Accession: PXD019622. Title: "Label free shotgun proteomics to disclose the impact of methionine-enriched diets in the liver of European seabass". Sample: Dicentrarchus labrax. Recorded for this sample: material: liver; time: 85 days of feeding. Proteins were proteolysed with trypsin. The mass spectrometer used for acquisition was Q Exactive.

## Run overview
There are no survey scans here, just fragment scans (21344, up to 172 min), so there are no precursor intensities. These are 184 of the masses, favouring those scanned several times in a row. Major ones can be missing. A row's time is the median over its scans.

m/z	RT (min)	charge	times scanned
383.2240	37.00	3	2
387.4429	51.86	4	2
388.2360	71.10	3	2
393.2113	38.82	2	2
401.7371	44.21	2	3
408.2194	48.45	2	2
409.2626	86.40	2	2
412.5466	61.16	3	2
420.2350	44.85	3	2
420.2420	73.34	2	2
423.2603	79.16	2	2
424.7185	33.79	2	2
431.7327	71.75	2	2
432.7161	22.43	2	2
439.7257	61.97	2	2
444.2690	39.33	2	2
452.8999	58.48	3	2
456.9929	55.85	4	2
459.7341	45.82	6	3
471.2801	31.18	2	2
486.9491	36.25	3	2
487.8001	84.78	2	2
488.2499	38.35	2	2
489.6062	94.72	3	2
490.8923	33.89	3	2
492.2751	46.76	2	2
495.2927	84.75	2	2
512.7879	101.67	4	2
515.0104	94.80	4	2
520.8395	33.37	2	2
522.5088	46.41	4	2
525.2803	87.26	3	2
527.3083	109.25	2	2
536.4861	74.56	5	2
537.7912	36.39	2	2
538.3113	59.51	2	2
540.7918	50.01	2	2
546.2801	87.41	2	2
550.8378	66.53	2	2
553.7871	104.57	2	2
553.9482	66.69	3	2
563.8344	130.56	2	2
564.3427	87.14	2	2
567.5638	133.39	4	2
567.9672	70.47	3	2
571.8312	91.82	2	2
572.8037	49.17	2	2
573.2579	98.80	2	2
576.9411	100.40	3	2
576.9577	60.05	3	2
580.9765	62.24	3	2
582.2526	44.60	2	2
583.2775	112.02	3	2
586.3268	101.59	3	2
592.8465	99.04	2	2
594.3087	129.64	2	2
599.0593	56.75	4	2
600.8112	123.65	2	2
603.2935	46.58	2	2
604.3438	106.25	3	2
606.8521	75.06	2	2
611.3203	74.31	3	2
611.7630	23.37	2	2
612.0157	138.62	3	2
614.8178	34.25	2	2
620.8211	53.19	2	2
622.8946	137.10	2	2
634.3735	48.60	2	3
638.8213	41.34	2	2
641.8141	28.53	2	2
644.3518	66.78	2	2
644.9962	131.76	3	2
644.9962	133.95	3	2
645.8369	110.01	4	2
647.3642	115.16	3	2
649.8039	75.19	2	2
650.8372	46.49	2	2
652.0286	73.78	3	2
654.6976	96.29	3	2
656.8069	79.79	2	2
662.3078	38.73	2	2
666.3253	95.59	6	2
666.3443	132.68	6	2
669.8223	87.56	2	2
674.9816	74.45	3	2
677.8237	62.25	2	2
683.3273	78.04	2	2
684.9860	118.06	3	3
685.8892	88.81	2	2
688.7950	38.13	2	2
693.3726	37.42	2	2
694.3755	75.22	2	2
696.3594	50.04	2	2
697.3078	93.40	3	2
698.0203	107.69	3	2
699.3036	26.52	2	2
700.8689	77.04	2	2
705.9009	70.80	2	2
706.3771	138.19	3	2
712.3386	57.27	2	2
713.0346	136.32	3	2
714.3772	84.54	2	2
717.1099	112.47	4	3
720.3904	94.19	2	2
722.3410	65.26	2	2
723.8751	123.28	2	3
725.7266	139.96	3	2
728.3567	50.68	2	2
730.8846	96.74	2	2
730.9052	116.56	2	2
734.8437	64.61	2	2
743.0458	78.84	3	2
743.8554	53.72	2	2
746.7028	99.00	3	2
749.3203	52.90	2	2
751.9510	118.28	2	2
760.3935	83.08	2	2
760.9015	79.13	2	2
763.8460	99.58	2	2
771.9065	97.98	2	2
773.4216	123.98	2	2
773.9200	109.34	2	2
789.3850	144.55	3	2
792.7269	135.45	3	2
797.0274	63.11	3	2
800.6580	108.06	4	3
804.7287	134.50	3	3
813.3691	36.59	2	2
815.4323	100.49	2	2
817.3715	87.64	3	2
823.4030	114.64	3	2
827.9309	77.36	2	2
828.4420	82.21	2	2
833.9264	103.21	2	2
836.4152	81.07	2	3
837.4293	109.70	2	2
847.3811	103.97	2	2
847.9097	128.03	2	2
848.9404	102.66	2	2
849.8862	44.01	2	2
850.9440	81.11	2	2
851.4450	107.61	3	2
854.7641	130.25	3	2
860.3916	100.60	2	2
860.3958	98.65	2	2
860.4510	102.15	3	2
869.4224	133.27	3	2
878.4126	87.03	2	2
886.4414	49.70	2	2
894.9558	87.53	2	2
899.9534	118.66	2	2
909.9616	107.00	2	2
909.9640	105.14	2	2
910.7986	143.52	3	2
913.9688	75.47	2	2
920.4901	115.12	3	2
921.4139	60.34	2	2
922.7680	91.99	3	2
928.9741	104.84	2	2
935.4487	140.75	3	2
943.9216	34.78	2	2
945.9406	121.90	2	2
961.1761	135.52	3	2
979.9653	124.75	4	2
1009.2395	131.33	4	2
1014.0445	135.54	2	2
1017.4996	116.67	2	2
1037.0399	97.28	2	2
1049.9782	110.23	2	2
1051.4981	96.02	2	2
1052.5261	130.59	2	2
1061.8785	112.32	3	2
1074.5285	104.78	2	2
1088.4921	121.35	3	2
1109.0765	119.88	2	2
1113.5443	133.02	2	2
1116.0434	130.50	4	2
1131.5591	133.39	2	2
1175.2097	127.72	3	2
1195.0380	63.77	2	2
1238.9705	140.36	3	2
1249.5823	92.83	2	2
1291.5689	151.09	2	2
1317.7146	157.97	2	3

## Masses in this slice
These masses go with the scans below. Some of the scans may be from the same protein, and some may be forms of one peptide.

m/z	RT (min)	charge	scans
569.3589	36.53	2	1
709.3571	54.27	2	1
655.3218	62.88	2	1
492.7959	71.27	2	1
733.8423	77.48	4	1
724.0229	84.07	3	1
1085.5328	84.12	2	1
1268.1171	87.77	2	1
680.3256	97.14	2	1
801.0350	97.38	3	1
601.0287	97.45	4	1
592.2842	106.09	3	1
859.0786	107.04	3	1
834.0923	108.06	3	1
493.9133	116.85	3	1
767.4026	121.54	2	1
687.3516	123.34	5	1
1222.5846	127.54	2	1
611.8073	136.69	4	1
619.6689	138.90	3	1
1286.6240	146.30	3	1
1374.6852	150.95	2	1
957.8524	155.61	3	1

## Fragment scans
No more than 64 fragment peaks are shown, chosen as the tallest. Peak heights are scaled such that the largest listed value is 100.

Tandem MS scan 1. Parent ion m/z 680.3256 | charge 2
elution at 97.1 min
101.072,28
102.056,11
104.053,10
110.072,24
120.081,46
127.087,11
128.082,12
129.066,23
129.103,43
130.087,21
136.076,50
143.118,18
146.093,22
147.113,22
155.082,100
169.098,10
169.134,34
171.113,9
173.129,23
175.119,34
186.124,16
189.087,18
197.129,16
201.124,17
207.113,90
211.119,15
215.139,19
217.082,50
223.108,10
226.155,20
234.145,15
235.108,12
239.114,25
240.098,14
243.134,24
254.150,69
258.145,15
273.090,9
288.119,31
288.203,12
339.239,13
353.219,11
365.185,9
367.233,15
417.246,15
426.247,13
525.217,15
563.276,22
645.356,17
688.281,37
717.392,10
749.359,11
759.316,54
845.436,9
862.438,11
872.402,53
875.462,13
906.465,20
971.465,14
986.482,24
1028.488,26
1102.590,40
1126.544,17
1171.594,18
Proposed peptide: SFPGVLAYC[Carbamidomethyl]MSK (0.99)
What each peak is:
104.05  imm M
120.08  imm F
129.10  y1-H2O
130.09  y1-NH3
136.08  imm Y
147.11  y1
207.11  a2
234.15  y2
235.11  b2
254.15  int(PGV)
365.19  y3
367.23  int(PGVL)
525.22  y4
563.28  y10 2+
688.28  y5
759.32  y6
872.40  y7
971.47  y8
1028.49  y9
Probable second peptide in the scan: QQPVNFLDLER [z=2] - y1 175.12, y3 417.25, y5 645.36, y7 906.47, y9 1102.59

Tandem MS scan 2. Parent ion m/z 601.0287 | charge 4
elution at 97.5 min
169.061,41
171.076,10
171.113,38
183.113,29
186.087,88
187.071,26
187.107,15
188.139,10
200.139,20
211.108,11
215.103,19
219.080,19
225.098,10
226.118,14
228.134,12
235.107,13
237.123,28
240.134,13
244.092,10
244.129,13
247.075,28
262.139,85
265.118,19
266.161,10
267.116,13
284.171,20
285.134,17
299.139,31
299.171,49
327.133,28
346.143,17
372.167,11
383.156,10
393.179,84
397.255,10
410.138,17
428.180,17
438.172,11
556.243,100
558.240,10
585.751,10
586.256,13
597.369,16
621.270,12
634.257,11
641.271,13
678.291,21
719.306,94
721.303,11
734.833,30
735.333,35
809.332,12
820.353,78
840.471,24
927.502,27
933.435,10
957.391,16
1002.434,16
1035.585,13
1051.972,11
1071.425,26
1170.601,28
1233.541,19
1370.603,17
Proposed peptide: LGQVDFSHFHGENLTYYMDK (0.99)
What each peak is:
171.11  b2
186.09  int(GQ)
187.11  int(VD-CO)
200.14  int(QV-CO)
215.10  int(VD)
219.08  int(MD-CO)
225.10  int(SH)
228.13  int(QV)
235.11  int(FS)
237.12  int(TY-CO)
244.09  int(EN)
244.13  y2-H2O
247.08  int(MD)
262.14  y2
265.12  int(TY)
285.13  int(HF)
299.14  int(YY-CO)
299.17  b3
327.13  int(YY)
372.17  int(FSH)
393.18  y3
410.14  int(YMD)
428.18  int(TYY)
438.17  int(HGEN)
556.24  y4
719.31  y5
734.83  b13 2+
735.33  b13 2+ M+1
820.35  y6
933.44  y7
1002.43  y16 2+
1051.97  y17 2+
1233.54  y10
1370.60  y11
Probable second peptide in the scan: ADVDMVDQSGWSLLHK [z=3] - b2 187.07, y2 284.17, y3 397.26, y5 597.37, y7 840.47, y8 927.50

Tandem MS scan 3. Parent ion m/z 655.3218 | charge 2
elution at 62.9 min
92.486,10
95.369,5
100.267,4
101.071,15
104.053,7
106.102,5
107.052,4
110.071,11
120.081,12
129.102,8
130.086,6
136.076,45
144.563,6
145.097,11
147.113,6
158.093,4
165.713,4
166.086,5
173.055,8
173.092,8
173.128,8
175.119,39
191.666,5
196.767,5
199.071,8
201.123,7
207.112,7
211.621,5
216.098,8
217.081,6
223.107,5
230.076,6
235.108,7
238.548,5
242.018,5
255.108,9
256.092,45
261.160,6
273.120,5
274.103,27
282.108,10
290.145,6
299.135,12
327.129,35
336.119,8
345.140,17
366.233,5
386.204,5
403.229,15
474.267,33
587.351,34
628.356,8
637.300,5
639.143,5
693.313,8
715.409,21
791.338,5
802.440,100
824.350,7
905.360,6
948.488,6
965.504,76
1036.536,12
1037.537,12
Proposed peptide: GDTAYSQLALDR (0.99)
What each peak is:
101.07  imm Q
136.08  imm Y
145.10  int(TA-CO)
158.09  y1-NH3
173.06  b2
173.09  int(TA)
175.12  y1
199.07  int(DT-H2O)
207.11  int(AY-CO)
216.10  int(SQ)
217.08  int(DT)
235.11  int(AY)
256.09  b3-H2O
273.12  y2-NH3
274.10  b3
290.15  y2
327.13  b4-H2O
345.14  b4
386.20  y3-NH3
403.23  y3
474.27  y4
587.35  y5
715.41  y6
802.44  y7
965.50  y8
1036.54  y9
1037.54  y9 M+1

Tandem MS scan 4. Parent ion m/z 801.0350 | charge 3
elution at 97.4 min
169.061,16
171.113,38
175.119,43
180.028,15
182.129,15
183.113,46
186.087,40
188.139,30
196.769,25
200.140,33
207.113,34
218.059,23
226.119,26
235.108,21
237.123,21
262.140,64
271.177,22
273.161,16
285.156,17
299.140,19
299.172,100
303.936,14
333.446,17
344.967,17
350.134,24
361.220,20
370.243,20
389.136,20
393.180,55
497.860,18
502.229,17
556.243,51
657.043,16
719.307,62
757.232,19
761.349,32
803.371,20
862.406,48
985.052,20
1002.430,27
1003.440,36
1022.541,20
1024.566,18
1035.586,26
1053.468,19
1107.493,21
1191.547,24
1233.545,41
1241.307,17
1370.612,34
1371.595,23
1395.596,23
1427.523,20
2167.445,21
Same neutral mass as scan 2, in a different charge state and at about the same time. Recurring here: that scan's b3, y2, y3, y4, y5, y10, y11 and y16 2+.
Proposed peptide: LGQVDFSHFHGENLTYYMDK (0.90)
What each peak is:
171.11  b2
262.14  y2
271.18  a3
285.16  int(GQV)
299.17  b3
350.13  int(DFS)
393.18  y3
556.24  y4
719.31  y5
1002.43  y16 2+
1107.49  y18-NH3 2+
1233.55  y10
1370.61  y11

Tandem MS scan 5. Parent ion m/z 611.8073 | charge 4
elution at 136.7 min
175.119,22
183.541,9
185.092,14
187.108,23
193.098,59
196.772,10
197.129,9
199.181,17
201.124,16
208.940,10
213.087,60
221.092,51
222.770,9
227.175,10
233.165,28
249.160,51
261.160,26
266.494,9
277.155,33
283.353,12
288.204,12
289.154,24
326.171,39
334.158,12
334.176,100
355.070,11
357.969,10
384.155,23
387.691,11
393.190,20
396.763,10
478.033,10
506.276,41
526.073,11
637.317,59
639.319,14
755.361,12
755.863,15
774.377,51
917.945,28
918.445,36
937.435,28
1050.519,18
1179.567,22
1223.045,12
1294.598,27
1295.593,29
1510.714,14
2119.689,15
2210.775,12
Proposed peptide: YGYILPDISKDELYHMLSMR (0.99)
What each peak is:
175.12  y1
193.10  a2
221.09  b2
326.17  int(LPD)
334.18  int(GYI)
384.16  b3
387.69  y6 2+
393.19  y3
506.28  y4
637.32  y5
755.36  y12 2+
755.86  y12 2+ M+1
774.38  y6
917.95  y15 2+
918.45  y15 2+ M+1
937.44  y7
1050.52  y8
1179.57  y9
1294.60  y10
1295.59  y10 M+1

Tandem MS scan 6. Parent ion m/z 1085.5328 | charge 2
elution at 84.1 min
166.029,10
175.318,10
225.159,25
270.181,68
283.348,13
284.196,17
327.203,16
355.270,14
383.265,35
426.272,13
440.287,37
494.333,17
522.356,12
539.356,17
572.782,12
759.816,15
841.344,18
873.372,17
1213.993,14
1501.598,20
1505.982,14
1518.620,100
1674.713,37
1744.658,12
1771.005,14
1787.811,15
Proposed peptide: GLVILGVPC[Carbamidomethyl]NQFGHQENC[Carbamidomethyl]K (0.60)
What each peak is:
270.18  b3
284.20  int(ILG)
355.27  a4
383.27  b4
759.82  y12 2+
1501.60  y12-NH3
1518.62  y12
1674.71  y14
1787.81  y15

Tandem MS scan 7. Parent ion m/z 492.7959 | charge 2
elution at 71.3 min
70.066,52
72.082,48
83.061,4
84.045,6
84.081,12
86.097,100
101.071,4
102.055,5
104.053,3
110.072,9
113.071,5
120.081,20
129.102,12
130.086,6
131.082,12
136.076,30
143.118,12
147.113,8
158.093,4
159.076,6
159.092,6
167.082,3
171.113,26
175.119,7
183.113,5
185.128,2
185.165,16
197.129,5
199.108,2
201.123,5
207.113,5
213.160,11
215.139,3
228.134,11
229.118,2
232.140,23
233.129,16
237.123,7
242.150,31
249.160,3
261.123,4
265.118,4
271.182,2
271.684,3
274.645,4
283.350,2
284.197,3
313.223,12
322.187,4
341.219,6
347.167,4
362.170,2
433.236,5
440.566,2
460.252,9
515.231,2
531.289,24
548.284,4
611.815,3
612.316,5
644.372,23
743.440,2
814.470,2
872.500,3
Proposed peptide: LGAVLALN[Deamidated]GR (0.99)
What each peak is:
72.08  imm V
86.10  imm L/I
143.12  a2
158.09  y1-NH3
171.11  b2
175.12  y1
185.13  int(LA)
185.17  int(VL-CO)
201.12  int(LN[Deamidated]-CO)
213.16  int(VL)
228.13  int(GAV)
229.12  int(LN[Deamidated])
232.14  y2
242.15  b3
284.20  int(AVL)
313.22  a4
341.22  b4
347.17  y3
460.25  y4
531.29  y5
644.37  y6
743.44  y7
814.47  y8

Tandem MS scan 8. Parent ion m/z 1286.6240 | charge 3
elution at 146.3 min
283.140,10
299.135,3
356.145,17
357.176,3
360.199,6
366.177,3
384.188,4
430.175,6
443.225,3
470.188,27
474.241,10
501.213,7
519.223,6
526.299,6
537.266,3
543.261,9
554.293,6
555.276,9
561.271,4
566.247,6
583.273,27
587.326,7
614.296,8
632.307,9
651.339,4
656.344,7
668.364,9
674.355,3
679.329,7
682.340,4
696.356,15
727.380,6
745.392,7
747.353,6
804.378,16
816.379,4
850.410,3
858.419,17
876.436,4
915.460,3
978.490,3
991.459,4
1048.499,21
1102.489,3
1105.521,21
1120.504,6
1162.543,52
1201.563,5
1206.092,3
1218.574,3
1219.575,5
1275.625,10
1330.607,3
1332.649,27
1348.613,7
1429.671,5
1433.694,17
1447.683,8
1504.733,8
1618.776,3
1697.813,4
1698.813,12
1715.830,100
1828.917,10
Proposed peptide: ASATGMILMDEVEVPEENLLPNATGLGGPFGC[Carbamidomethyl]LNNAR (0.99)
What each peak is:
283.14  int(PNA)
356.15  int(PEE)
357.18  int(ENL)
360.20  y3
384.19  int(PNAT)
470.19  int(PEEN)
474.24  y4
501.21  b6-H2O
519.22  b6
554.29  int(PNATGL)
583.27  int(PEENL)
587.33  y5
614.30  b7-H2O
632.31  b7
696.36  int(PEENLL)
727.38  b8-H2O
745.39  b8
747.35  y6
804.38  y7
858.42  y17 2+
876.44  b9
991.46  b10
1048.50  y9
1102.49  b11-H2O
1105.52  y10
1120.50  b11
1162.54  y11
1201.56  b12-H2O
1206.09  y23 2+
1219.58  b12
1275.63  y12
1330.61  b13-H2O
1332.65  y13
1348.61  b13
1429.67  b14-H2O
1433.69  y14
1447.68  b14
1504.73  y15
1618.78  y16
1697.81  y17-H2O
1698.81  y17-NH3
1715.83  y17
1828.92  y18

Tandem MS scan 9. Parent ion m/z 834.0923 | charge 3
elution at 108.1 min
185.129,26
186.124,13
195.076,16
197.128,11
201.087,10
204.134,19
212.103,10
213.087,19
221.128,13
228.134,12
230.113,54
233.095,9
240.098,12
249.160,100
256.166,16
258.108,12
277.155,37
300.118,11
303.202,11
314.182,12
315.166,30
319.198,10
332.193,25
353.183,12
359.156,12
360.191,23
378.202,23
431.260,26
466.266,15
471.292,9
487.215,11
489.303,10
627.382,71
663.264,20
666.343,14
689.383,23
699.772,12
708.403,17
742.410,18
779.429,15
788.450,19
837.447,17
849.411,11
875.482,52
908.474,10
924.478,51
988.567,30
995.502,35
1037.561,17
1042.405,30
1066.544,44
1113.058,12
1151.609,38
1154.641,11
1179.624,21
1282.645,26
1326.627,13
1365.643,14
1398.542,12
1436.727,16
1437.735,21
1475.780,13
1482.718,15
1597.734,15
Proposed peptide: YITMSLMANPSHLEAVDPVVQGK (0.90)
What each peak is:
186.12  y2-H2O
204.13  y2
249.16  a2
277.16  b2
314.18  y3-H2O
315.17  y3-NH3
332.19  y3
360.19  b3-H2O
378.20  b3
431.26  y4
627.38  y6
742.41  y7
1154.64  y11
1475.78  y14

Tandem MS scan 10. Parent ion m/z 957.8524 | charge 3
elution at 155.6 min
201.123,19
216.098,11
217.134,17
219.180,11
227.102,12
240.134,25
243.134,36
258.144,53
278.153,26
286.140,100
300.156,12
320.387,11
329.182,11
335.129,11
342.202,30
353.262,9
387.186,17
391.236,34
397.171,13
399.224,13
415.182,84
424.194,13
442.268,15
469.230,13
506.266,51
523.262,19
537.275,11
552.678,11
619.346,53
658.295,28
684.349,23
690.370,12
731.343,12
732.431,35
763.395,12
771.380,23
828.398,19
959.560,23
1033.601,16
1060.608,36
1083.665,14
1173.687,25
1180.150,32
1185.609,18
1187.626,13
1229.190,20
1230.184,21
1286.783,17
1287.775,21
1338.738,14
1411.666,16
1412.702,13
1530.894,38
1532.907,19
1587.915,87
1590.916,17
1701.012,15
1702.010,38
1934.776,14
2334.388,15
Proposed peptide: DGLEVSFATNHLGPFLLTNLLLDLMK (0.99)
What each peak is:
216.10  int(TN)
243.13  int(LE)
258.14  a3
278.15  y2
286.14  b3
300.16  int(GLE)
329.18  int(LTN)
342.20  int(LEV)
387.19  a4
391.24  y3
397.17  b4-H2O
399.22  int(GLEV)
415.18  b4
424.19  int(ATNH)
442.27  int(LLTN)
506.27  y4
619.35  y5
732.43  y6
959.56  y8
1060.61  y9
1173.69  y10
1229.19  y22 2+
1286.78  y11
1287.78  y11 M+1
1530.89  y13
1587.92  y14
1701.01  y15

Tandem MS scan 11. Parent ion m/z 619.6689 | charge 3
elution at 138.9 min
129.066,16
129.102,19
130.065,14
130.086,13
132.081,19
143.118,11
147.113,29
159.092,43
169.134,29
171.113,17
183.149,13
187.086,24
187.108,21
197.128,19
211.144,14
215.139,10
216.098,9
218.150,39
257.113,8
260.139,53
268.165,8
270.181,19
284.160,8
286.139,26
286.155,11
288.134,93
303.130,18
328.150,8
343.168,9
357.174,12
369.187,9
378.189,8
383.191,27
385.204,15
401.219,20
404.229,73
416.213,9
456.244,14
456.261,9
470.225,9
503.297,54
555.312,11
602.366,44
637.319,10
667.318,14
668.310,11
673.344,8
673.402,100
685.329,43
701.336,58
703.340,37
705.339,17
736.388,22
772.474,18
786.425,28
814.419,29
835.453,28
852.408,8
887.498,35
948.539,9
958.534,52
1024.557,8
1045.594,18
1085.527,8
Proposed peptide: TWITNSPVADVAVVWAK (0.99)
What each peak is:
129.10  y1-H2O
130.09  y1-NH3
143.12  int(VA-CO)
147.11  y1
159.09  imm W
169.13  int(PV-CO)
171.11  int(VA)
197.13  int(PV)
215.14  int(IT)
216.10  int(TN)
218.15  y2
260.14  a2
268.17  int(PVA)
270.18  int(VAV)
284.16  int(SPV)
286.14  int(VAD)
286.16  int(VW)
288.13  b2
303.13  int(TNS)
357.17  int(ADVA)
383.19  int(PVAD)
401.22  b3
404.23  y3
416.21  int(ITNS)
456.26  int(AVVW)
503.30  y4
602.37  y5
673.40  y6
685.33  b6-H2O
703.34  b6
772.47  y7
887.50  y8
958.53  y9
1085.53  b10
Probable second peptide in the scan: RPDFANLPLVVEDFVK [z=3] - b3 369.19, y5 637.32, b6 701.34, y6 736.39, b7 814.42, y7 835.45, y8 948.54, b9 1024.56, y9 1045.59

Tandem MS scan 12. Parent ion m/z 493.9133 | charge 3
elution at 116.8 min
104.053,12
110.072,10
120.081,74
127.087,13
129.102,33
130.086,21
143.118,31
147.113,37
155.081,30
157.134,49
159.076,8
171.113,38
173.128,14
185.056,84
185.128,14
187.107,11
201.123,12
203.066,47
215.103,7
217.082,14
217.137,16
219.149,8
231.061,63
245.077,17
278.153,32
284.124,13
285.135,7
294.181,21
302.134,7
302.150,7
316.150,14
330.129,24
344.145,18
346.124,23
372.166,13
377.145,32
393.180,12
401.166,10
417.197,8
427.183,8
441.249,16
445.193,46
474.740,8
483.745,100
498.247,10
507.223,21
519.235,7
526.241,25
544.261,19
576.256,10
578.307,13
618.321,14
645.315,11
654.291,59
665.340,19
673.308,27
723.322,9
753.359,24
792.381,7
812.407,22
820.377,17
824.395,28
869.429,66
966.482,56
Proposed peptide: DDVALPGFSHFFK (0.99)
What each peak is:
110.07  imm H
120.08  imm F
129.10  y1-H2O
130.09  y1-NH3
147.11  y1
203.07  a2
231.06  b2
294.18  y2
302.13  a3
302.15  int(PGF)
330.13  b3
372.17  int(FSH)
401.17  b4
441.25  y3
474.74  y8-H2O 2+
483.75  y8 2+
519.24  int(FSHF)
526.24  int(PGFSH)
578.31  y4
665.34  y5
673.31  int(PGFSHF)
812.41  y6
869.43  y7
966.48  y8

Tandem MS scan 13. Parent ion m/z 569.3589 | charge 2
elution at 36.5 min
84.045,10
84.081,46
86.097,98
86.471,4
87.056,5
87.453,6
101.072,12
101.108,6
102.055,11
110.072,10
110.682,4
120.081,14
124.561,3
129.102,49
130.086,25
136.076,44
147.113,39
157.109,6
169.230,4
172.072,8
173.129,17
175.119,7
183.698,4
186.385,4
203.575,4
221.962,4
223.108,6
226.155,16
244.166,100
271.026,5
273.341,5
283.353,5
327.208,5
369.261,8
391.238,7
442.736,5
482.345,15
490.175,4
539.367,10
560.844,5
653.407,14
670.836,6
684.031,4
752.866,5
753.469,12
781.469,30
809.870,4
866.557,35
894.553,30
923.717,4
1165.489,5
Proposed peptide: RVLLGNQLPK (0.99)
What each peak is:
84.05  imm Q-NH3
84.08  imm K-NH3
86.10  imm L/I
87.06  imm N
101.07  imm Q
101.11  imm K
129.10  y1-H2O
130.09  y1-NH3
147.11  y1
172.07  int(GN)
226.16  y2-H2O
244.17  y2
327.21  b6 2+
369.26  b3
391.24  b7 2+
482.35  b4
539.37  b5
560.84  precursor-NH3 2+
653.41  b6
753.47  a7
781.47  b7
866.56  a8
894.55  b8

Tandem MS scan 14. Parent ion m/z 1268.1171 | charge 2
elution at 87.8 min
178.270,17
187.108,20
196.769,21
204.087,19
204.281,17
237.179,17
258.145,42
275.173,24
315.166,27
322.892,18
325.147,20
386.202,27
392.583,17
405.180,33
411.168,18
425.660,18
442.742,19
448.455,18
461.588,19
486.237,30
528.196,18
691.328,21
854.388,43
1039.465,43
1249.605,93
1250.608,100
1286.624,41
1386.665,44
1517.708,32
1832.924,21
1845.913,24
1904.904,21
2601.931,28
Proposed peptide: SVMSVQSSLVMHPINAYGTEEQK (0.90)
What each peak is:
187.11  b2
258.15  y2-NH3
275.17  y2
315.17  int(SVQ)
386.20  y3-H2O
405.18  b4
486.24  b5-H2O
691.33  y6
854.39  y7
1039.47  y9
1249.61  y11
1250.61  y11 M+1
1286.62  b12
1386.67  y12
1517.71  y13

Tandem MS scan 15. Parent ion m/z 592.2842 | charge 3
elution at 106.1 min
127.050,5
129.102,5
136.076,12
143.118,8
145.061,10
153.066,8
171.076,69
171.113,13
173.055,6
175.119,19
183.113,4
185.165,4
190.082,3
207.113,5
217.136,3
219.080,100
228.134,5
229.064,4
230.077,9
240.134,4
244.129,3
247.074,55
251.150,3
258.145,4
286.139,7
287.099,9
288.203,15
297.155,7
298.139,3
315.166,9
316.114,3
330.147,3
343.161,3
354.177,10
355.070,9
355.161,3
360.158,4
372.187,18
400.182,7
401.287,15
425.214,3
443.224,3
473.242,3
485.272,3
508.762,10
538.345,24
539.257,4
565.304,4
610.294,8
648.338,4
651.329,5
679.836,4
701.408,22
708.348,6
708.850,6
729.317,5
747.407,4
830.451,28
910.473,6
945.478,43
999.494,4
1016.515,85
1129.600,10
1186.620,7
Proposed peptide: DMLGGN[Deamidated]GIADEYHIIR (0.99)
What each peak is:
136.08  imm Y
143.12  int(LG-CO)
145.06  int(GN[Deamidated]-CO)
171.11  int(LG)
173.06  int(GN[Deamidated])
175.12  y1
219.08  a2
228.13  int(LGG)
229.06  b2-H2O
230.08  int(GGN[Deamidated])
247.07  b2
251.15  int(HI)
286.14  int(N[Deamidated]GI)
287.10  int(GGN[Deamidated]G)
288.20  y2
316.11  int(ADE)
343.16  int(LGGN[Deamidated])
360.16  b3
401.29  y3
473.24  y7 2+
508.76  y8 2+
538.35  y4
565.30  y9 2+
651.33  y11 2+
679.84  y12 2+
701.41  y5
708.35  y13 2+
708.85  y13 2+ M+1
830.45  y6
945.48  y7
999.49  y8-NH3
1016.52  y8
1129.60  y9
1186.62  y10

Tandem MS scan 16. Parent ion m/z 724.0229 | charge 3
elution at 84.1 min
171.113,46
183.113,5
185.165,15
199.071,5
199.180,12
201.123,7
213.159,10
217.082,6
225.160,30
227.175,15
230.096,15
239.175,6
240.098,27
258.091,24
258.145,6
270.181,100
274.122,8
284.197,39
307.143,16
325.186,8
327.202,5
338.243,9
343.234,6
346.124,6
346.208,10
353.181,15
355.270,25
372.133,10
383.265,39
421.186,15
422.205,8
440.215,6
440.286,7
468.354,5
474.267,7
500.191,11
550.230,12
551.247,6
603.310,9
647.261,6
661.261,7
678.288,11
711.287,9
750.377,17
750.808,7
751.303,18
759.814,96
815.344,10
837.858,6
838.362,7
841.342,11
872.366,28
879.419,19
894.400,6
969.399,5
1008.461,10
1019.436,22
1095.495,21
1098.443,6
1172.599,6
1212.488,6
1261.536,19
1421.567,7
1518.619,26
Proposed peptide: GLVILGVPC[Carbamidomethyl]NQFGHQENC[Carbamidomethyl]K (0.99)
What each peak is:
171.11  b2
185.17  int(LV-CO)
199.18  int(IL-CO)
213.16  int(LV)
227.18  int(IL)
230.10  int(PC[Carbamidomethyl]-CO)
258.09  int(PC[Carbamidomethyl])
270.18  b3
284.20  int(ILG)
307.14  y2
355.27  a4
372.13  int(PC[Carbamidomethyl]N)
383.27  b4
421.19  y3
500.19  int(PC[Carbamidomethyl]NQ)
550.23  y4
647.26  int(PC[Carbamidomethyl]NQF)
661.26  y5-NH3
678.29  y5
711.29  y11 2+
750.81  y12-H2O 2+
751.30  y12-NH3 2+
759.81  y12 2+
815.34  y6
837.86  y14 2+
838.36  y14 2+ M+1
872.37  y7
894.40  y15 2+
1019.44  y8
1261.54  y10
1421.57  y11
1518.62  y12

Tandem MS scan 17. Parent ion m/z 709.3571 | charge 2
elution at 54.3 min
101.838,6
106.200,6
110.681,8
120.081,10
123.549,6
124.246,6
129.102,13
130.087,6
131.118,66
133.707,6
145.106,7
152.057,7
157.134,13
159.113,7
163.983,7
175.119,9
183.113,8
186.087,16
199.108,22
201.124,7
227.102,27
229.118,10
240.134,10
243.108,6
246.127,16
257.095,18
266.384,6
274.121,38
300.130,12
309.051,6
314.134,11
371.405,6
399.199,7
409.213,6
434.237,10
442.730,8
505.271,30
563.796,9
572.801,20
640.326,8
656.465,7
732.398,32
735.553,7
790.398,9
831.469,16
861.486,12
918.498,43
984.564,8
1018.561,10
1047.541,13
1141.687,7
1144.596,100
Proposed peptide: LC[Carbamidomethyl]PESVNIATSAR (0.99)
What each peak is:
175.12  y1
199.11  int(PE-CO)
227.10  int(PE)
246.13  a2
274.12  b2
314.13  int(PES)
434.24  y4
505.27  y5
563.80  y11-H2O 2+
572.80  y11 2+
640.33  int(PESVNI)
732.40  y7
831.47  y8
918.50  y9
1047.54  y10
1144.60  y11

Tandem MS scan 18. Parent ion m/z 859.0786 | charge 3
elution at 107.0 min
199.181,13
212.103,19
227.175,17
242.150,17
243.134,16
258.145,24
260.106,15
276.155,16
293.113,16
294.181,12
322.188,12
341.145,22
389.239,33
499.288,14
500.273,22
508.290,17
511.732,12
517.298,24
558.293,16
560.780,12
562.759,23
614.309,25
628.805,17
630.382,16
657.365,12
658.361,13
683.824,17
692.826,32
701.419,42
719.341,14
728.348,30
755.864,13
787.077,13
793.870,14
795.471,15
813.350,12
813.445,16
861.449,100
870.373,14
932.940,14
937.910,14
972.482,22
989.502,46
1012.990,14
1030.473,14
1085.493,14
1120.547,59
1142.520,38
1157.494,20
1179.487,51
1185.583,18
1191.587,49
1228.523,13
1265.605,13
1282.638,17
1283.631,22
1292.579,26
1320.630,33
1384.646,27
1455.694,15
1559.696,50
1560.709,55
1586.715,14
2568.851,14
Proposed peptide: KPERDEWGSGLEAMQC[Carbamidomethyl]ALQLEK (0.99)
What each peak is:
242.15  int(LQ)
243.13  int(LE)
258.15  y2-H2O
260.11  int(MQ)
276.16  y2
389.24  y3
499.29  y4-H2O
500.27  y4-NH3
517.30  y4
560.78  y9 2+
562.76  b10-H2O 2+
630.38  y5
683.82  b12-H2O 2+
692.83  b12 2+
701.42  y6
719.34  b13-H2O 2+
728.35  b13 2+
793.87  b14 2+
813.35  int(PERDEW)
861.45  y7
937.91  b16 2+
972.48  y8-NH3
989.50  y8
1085.49  b9
1120.55  y9
1142.52  b10
1191.59  y10
1320.63  y11
1384.65  b12
1455.69  b13
1586.72  b14

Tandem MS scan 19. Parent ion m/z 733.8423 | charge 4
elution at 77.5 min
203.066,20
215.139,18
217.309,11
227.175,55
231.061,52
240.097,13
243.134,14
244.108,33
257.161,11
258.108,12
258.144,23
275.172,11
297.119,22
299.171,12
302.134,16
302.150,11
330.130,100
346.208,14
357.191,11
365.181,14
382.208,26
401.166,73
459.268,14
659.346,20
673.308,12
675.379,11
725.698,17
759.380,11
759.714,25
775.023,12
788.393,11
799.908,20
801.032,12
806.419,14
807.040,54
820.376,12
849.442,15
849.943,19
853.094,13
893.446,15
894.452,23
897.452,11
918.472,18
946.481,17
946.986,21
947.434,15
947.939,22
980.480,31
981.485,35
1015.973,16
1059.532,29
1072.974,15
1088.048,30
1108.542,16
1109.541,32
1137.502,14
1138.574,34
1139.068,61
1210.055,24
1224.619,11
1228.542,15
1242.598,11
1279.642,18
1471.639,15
Compared with scan 12, the neutral mass is about 1452.62 Da heavier. Shared peaks include that scan's b2, b3 and b4. Moved by the same mass, divided by the ion's charge: scan 12's y8 2+ to 1210.06 (y20 2+ here).
Proposed peptide: DDVALPGFSHFFKENSDEEREHAQK (0.90)
What each peak is:
203.07  a2
231.06  b2
257.16  y2-H2O
258.14  y2-NH3
275.17  y2
302.13  a3
302.15  int(PGF)
330.13  b3
346.21  y3
401.17  b4
673.31  int(PGFSHF)
807.04  y20 3+
897.45  y7
947.43  y15 2+
947.94  y15 2+ M+1
1015.97  y16 2+
1210.06  y20 2+
1471.64  y12
Probable second peptide in the scan: ILEQGITGPEGHVLSRPEEVEAEAVNR [z=4] - b2 227.18, y4 459.27, y6 659.35, y7 788.39, y11 1242.60

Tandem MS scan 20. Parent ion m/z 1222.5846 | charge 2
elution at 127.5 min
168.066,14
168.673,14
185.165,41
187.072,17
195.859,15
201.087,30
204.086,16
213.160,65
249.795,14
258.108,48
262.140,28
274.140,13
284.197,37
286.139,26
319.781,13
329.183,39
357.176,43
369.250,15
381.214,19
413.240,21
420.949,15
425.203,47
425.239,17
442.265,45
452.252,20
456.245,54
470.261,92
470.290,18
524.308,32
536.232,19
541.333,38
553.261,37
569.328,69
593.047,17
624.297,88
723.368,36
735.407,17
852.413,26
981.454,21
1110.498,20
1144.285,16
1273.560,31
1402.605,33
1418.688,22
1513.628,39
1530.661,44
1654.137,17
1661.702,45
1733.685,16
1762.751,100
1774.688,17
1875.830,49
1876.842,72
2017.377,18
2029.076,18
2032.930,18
Proposed peptide: VIAEGVITMQEYEEEVAQYDK (0.99)
What each peak is:
185.17  a2
187.07  int(EG)
201.09  int(AE)
213.16  b2
258.11  int(QE)
262.14  y2
284.20  b3
286.14  int(EGV)
357.18  int(AEGV)
413.24  b4
425.20  y3
442.27  a5
452.25  b5-H2O
470.26  b5
536.23  y4-NH3
541.33  a6
553.26  y4
569.33  b6
624.30  y5
723.37  y6
852.41  y7
981.45  y8
1110.50  y9
1273.56  y10
1402.61  y11
1513.63  y12-NH3
1530.66  y12
1661.70  y13
1762.75  y14
1875.83  y15
1876.84  y15 M+1

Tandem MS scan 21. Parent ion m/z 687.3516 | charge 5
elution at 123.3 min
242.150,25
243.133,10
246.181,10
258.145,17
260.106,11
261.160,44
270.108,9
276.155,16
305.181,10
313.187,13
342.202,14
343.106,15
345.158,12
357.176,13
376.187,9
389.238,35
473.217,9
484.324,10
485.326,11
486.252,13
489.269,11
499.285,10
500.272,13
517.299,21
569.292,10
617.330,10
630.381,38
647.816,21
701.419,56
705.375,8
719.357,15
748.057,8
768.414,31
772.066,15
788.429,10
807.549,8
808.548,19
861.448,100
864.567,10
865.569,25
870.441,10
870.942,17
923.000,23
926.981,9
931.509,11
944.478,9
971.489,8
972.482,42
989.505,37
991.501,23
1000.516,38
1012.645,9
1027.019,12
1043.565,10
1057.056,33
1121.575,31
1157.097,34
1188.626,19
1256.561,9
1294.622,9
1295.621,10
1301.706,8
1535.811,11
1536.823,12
Against scan 18, this peptide measures about 857.51 Da heavier. The peaks in common include that scan's y2, y3, y4, y5, y6, y7 and y8. Shifted by that mass, divided by the ion's charge: scan 18's b12 2+ to 1121.58 (b19 2+ here), b13 2+ to 1157.10 (b20 2+ here).
Proposed peptide: IFLQDIKKPERDEWGSGLEAMQC[Carbamidomethyl]ALQLEK (0.90)
What each peak is:
242.15  int(LQ)
243.13  int(LE)
258.15  y2-H2O
260.11  int(MQ)
261.16  b2
276.16  y2
313.19  int(ALQ)
345.16  int(C[Carbamidomethyl]AL)
357.18  int(LQD)
389.24  y3
473.22  int(QC[Carbamidomethyl]AL)
486.25  y8-H2O 2+
499.29  y4-H2O
500.27  y4-NH3
517.30  y4
617.33  b5
630.38  y5
701.42  y6
748.06  b19 3+
861.45  y7
971.49  y8-H2O
972.48  y8-NH3
989.51  y8
991.50  b17-H2O 2+
1000.52  b17 2+
1057.06  b18 2+
1121.58  b19 2+
1157.10  b20 2+

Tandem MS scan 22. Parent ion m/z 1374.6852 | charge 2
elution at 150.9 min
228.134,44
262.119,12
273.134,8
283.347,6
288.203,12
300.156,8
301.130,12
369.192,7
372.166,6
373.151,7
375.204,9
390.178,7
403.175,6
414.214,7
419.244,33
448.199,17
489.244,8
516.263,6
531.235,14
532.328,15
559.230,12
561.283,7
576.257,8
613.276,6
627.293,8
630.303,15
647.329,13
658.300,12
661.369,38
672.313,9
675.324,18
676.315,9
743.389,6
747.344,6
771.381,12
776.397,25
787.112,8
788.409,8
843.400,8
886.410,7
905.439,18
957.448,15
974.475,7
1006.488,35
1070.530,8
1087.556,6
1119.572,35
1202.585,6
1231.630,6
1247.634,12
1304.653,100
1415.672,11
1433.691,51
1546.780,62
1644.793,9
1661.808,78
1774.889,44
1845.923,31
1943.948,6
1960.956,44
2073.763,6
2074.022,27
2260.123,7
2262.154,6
Proposed peptide: VQFNWLDALDLEGQLTEDEIMIR (0.99)
What each peak is:
228.13  b2
262.12  int(FN)
273.13  int(NW-CO)
288.20  y2
300.16  int(LDA)
301.13  int(NW)
375.20  b3
390.18  int(QFN)
414.21  int(NWL)
419.24  y3
448.20  int(FNW)
489.24  b4
532.33  y4
561.28  int(FNWL)
576.26  int(QFNW)
647.33  a5
658.30  b5-NH3
661.37  y5
675.32  b5
771.38  b6-NH3
776.40  y6
788.41  b6
886.41  b7-NH3
905.44  y7
957.45  b8-NH3
974.48  b8
1006.49  y8
1070.53  b9-NH3
1087.56  b9
1119.57  y9
1202.59  b10
1247.63  y10
1304.65  y11
1415.67  y12-H2O
1433.69  y12
1546.78  y13
1644.79  y14-NH3
1661.81  y14
1774.89  y15
1845.92  y16
1960.96  y17
2074.02  y18
2260.12  y19

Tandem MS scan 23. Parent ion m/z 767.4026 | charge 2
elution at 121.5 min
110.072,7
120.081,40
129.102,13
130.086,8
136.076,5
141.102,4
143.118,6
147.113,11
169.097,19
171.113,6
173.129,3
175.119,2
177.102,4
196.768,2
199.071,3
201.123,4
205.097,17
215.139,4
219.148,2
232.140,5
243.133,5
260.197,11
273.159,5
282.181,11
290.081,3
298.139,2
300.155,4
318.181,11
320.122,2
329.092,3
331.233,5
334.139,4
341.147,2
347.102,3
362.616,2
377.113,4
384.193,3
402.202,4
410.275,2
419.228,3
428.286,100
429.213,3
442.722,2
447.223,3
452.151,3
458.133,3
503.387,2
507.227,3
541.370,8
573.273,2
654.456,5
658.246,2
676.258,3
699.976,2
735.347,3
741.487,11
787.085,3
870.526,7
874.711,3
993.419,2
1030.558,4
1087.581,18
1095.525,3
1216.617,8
Proposed peptide: FGLEGC[Carbamidomethyl]ESLIPALK (0.99)
What each peak is:
120.08  imm F
129.10  y1-H2O
130.09  y1-NH3
141.10  int(PA-CO)
143.12  int(GL-CO)
147.11  y1
169.10  int(PA)
171.11  int(GL)
173.13  int(SL-CO)
177.10  a2
201.12  int(SL)
205.10  b2
215.14  int(LE-CO)
243.13  int(LE)
260.20  y2
282.18  int(IPA)
290.08  int(C[Carbamidomethyl]E)
300.16  int(GLE)
318.18  b3
329.09  int(EGC[Carbamidomethyl]-H2O)
331.23  y3
347.10  int(EGC[Carbamidomethyl])
377.11  int(C[Carbamidomethyl]ES)
410.28  y4-H2O
419.23  a4
428.29  y4
429.21  b4-H2O
447.22  b4
541.37  y5
654.46  y6
741.49  y7
870.53  y8
1030.56  y9
1087.58  y10
1216.62  y11

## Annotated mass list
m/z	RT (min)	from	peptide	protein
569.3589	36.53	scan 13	RVLLGNQLPK	Proteasome subunit beta (A0A8P4G2U1)
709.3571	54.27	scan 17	LC[Carbamidomethyl]PESVNIATSAR	rufy1
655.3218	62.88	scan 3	GDTAYSQLALDR	tmlhe
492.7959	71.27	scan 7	LGAVLALN[Deamidated]GR	Ketoreductase domain-containing protein (A0A8C4EWN6)
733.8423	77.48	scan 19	DDVALPGFSHFFKENSDEEREHAQK	Ferritin (A0A8C4NT77)
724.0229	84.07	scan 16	GLVILGVPC[Carbamidomethyl]NQFGHQENC[Carbamidomethyl]K	Glutathione peroxidase (A0A8P4G275)
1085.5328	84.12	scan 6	GLVILGVPC[Carbamidomethyl]NQFGHQENC[Carbamidomethyl]K (uncertain)	Glutathione peroxidase (A0A8P4G275), if the peptide is right
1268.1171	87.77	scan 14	SVMSVQSSLVMHPINAYGTEEQK	Glutaryl-CoA dehydrogenase, mitochondrial (A0A8C4NQ09)
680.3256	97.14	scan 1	SFPGVLAYC[Carbamidomethyl]MSK	Ketoreductase domain-containing protein (A0A8C4EWN6)
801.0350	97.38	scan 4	LGQVDFSHFHGENLTYYMDK	Zgc:64106 (A0A8P4GEM3)
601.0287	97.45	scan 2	LGQVDFSHFHGENLTYYMDK	Zgc:64106 (A0A8P4GEM3)
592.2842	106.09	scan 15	DMLGGN[Deamidated]GIADEYHIIR	Glutaryl-CoA dehydrogenase, mitochondrial (A0A8C4NQ09)
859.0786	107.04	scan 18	KPERDEWGSGLEAMQC[Carbamidomethyl]ALQLEK	Ferritin (A0A8C4NT77)
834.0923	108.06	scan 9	YITMSLMANPSHLEAVDPVVQGK	OGDH
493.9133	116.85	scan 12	DDVALPGFSHFFK	Ferritin (A0A8C4NT77)
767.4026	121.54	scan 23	FGLEGC[Carbamidomethyl]ESLIPALK	OGDH
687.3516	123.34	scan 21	IFLQDIKKPERDEWGSGLEAMQC[Carbamidomethyl]ALQLEK	Ferritin (A0A8C4NT77)
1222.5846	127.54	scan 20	VIAEGVITMQEYEEEVAQYDK	OGDH
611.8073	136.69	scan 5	YGYILPDISKDELYHMLSMR	mrpl15
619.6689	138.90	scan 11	TWITNSPVADVAVVWAK	Glutaryl-CoA dehydrogenase, mitochondrial (A0A8C4NQ09)
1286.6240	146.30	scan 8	ASATGMILMDEVEVPEENLLPNATGLGGPFGC[Carbamidomethyl]LNNAR	Glutaryl-CoA dehydrogenase, mitochondrial (A0A8C4NQ09)
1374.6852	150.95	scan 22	VQFNWLDALDLEGQLTEDEIMIR	Glutaryl-CoA dehydrogenase, mitochondrial (A0A8C4NQ09)
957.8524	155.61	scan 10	DGLEVSFATNHLGPFLLTNLLLDLMK	Zgc:64106 (A0A8P4GEM3)

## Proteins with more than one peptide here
- Scans 1 and 7: 2 peptides of Ketoreductase domain-containing protein (zgc:101858, A0A8C4EWN6). These scans cover residues 37-46 and 156-167 of its 265 residues.
- Scans 2, 4 and 10: 2 peptides of Zgc:64106 (zgc:64106, A0A8P4GEM3). These scans cover residues 162-187 and 204-223 of its 342 residues.
- Scans 8, 11, 14, 15 and 22: 5 peptides of Glutaryl-CoA dehydrogenase, mitochondrial (LOC127355965, A0A8C4NQ09). These scans cover residues 48-70, 141-163, 213-229, 260-296 and 389-404 of its 440 residues.
- Scans 9, 20 and 23: 3 peptides of 2-oxoglutarate dehydrogenase complex component E1 (OGDH, A0A8P4FZA4). These scans cover residues 300-313, 387-409 and 566-586 of its 1044 residues.
- Scans 12, 18, 19 and 21: 4 peptides of Ferritin (LOC127355820, A0A8C4NT77). These scans cover residues 45-69 and 81-109 of its 180 residues.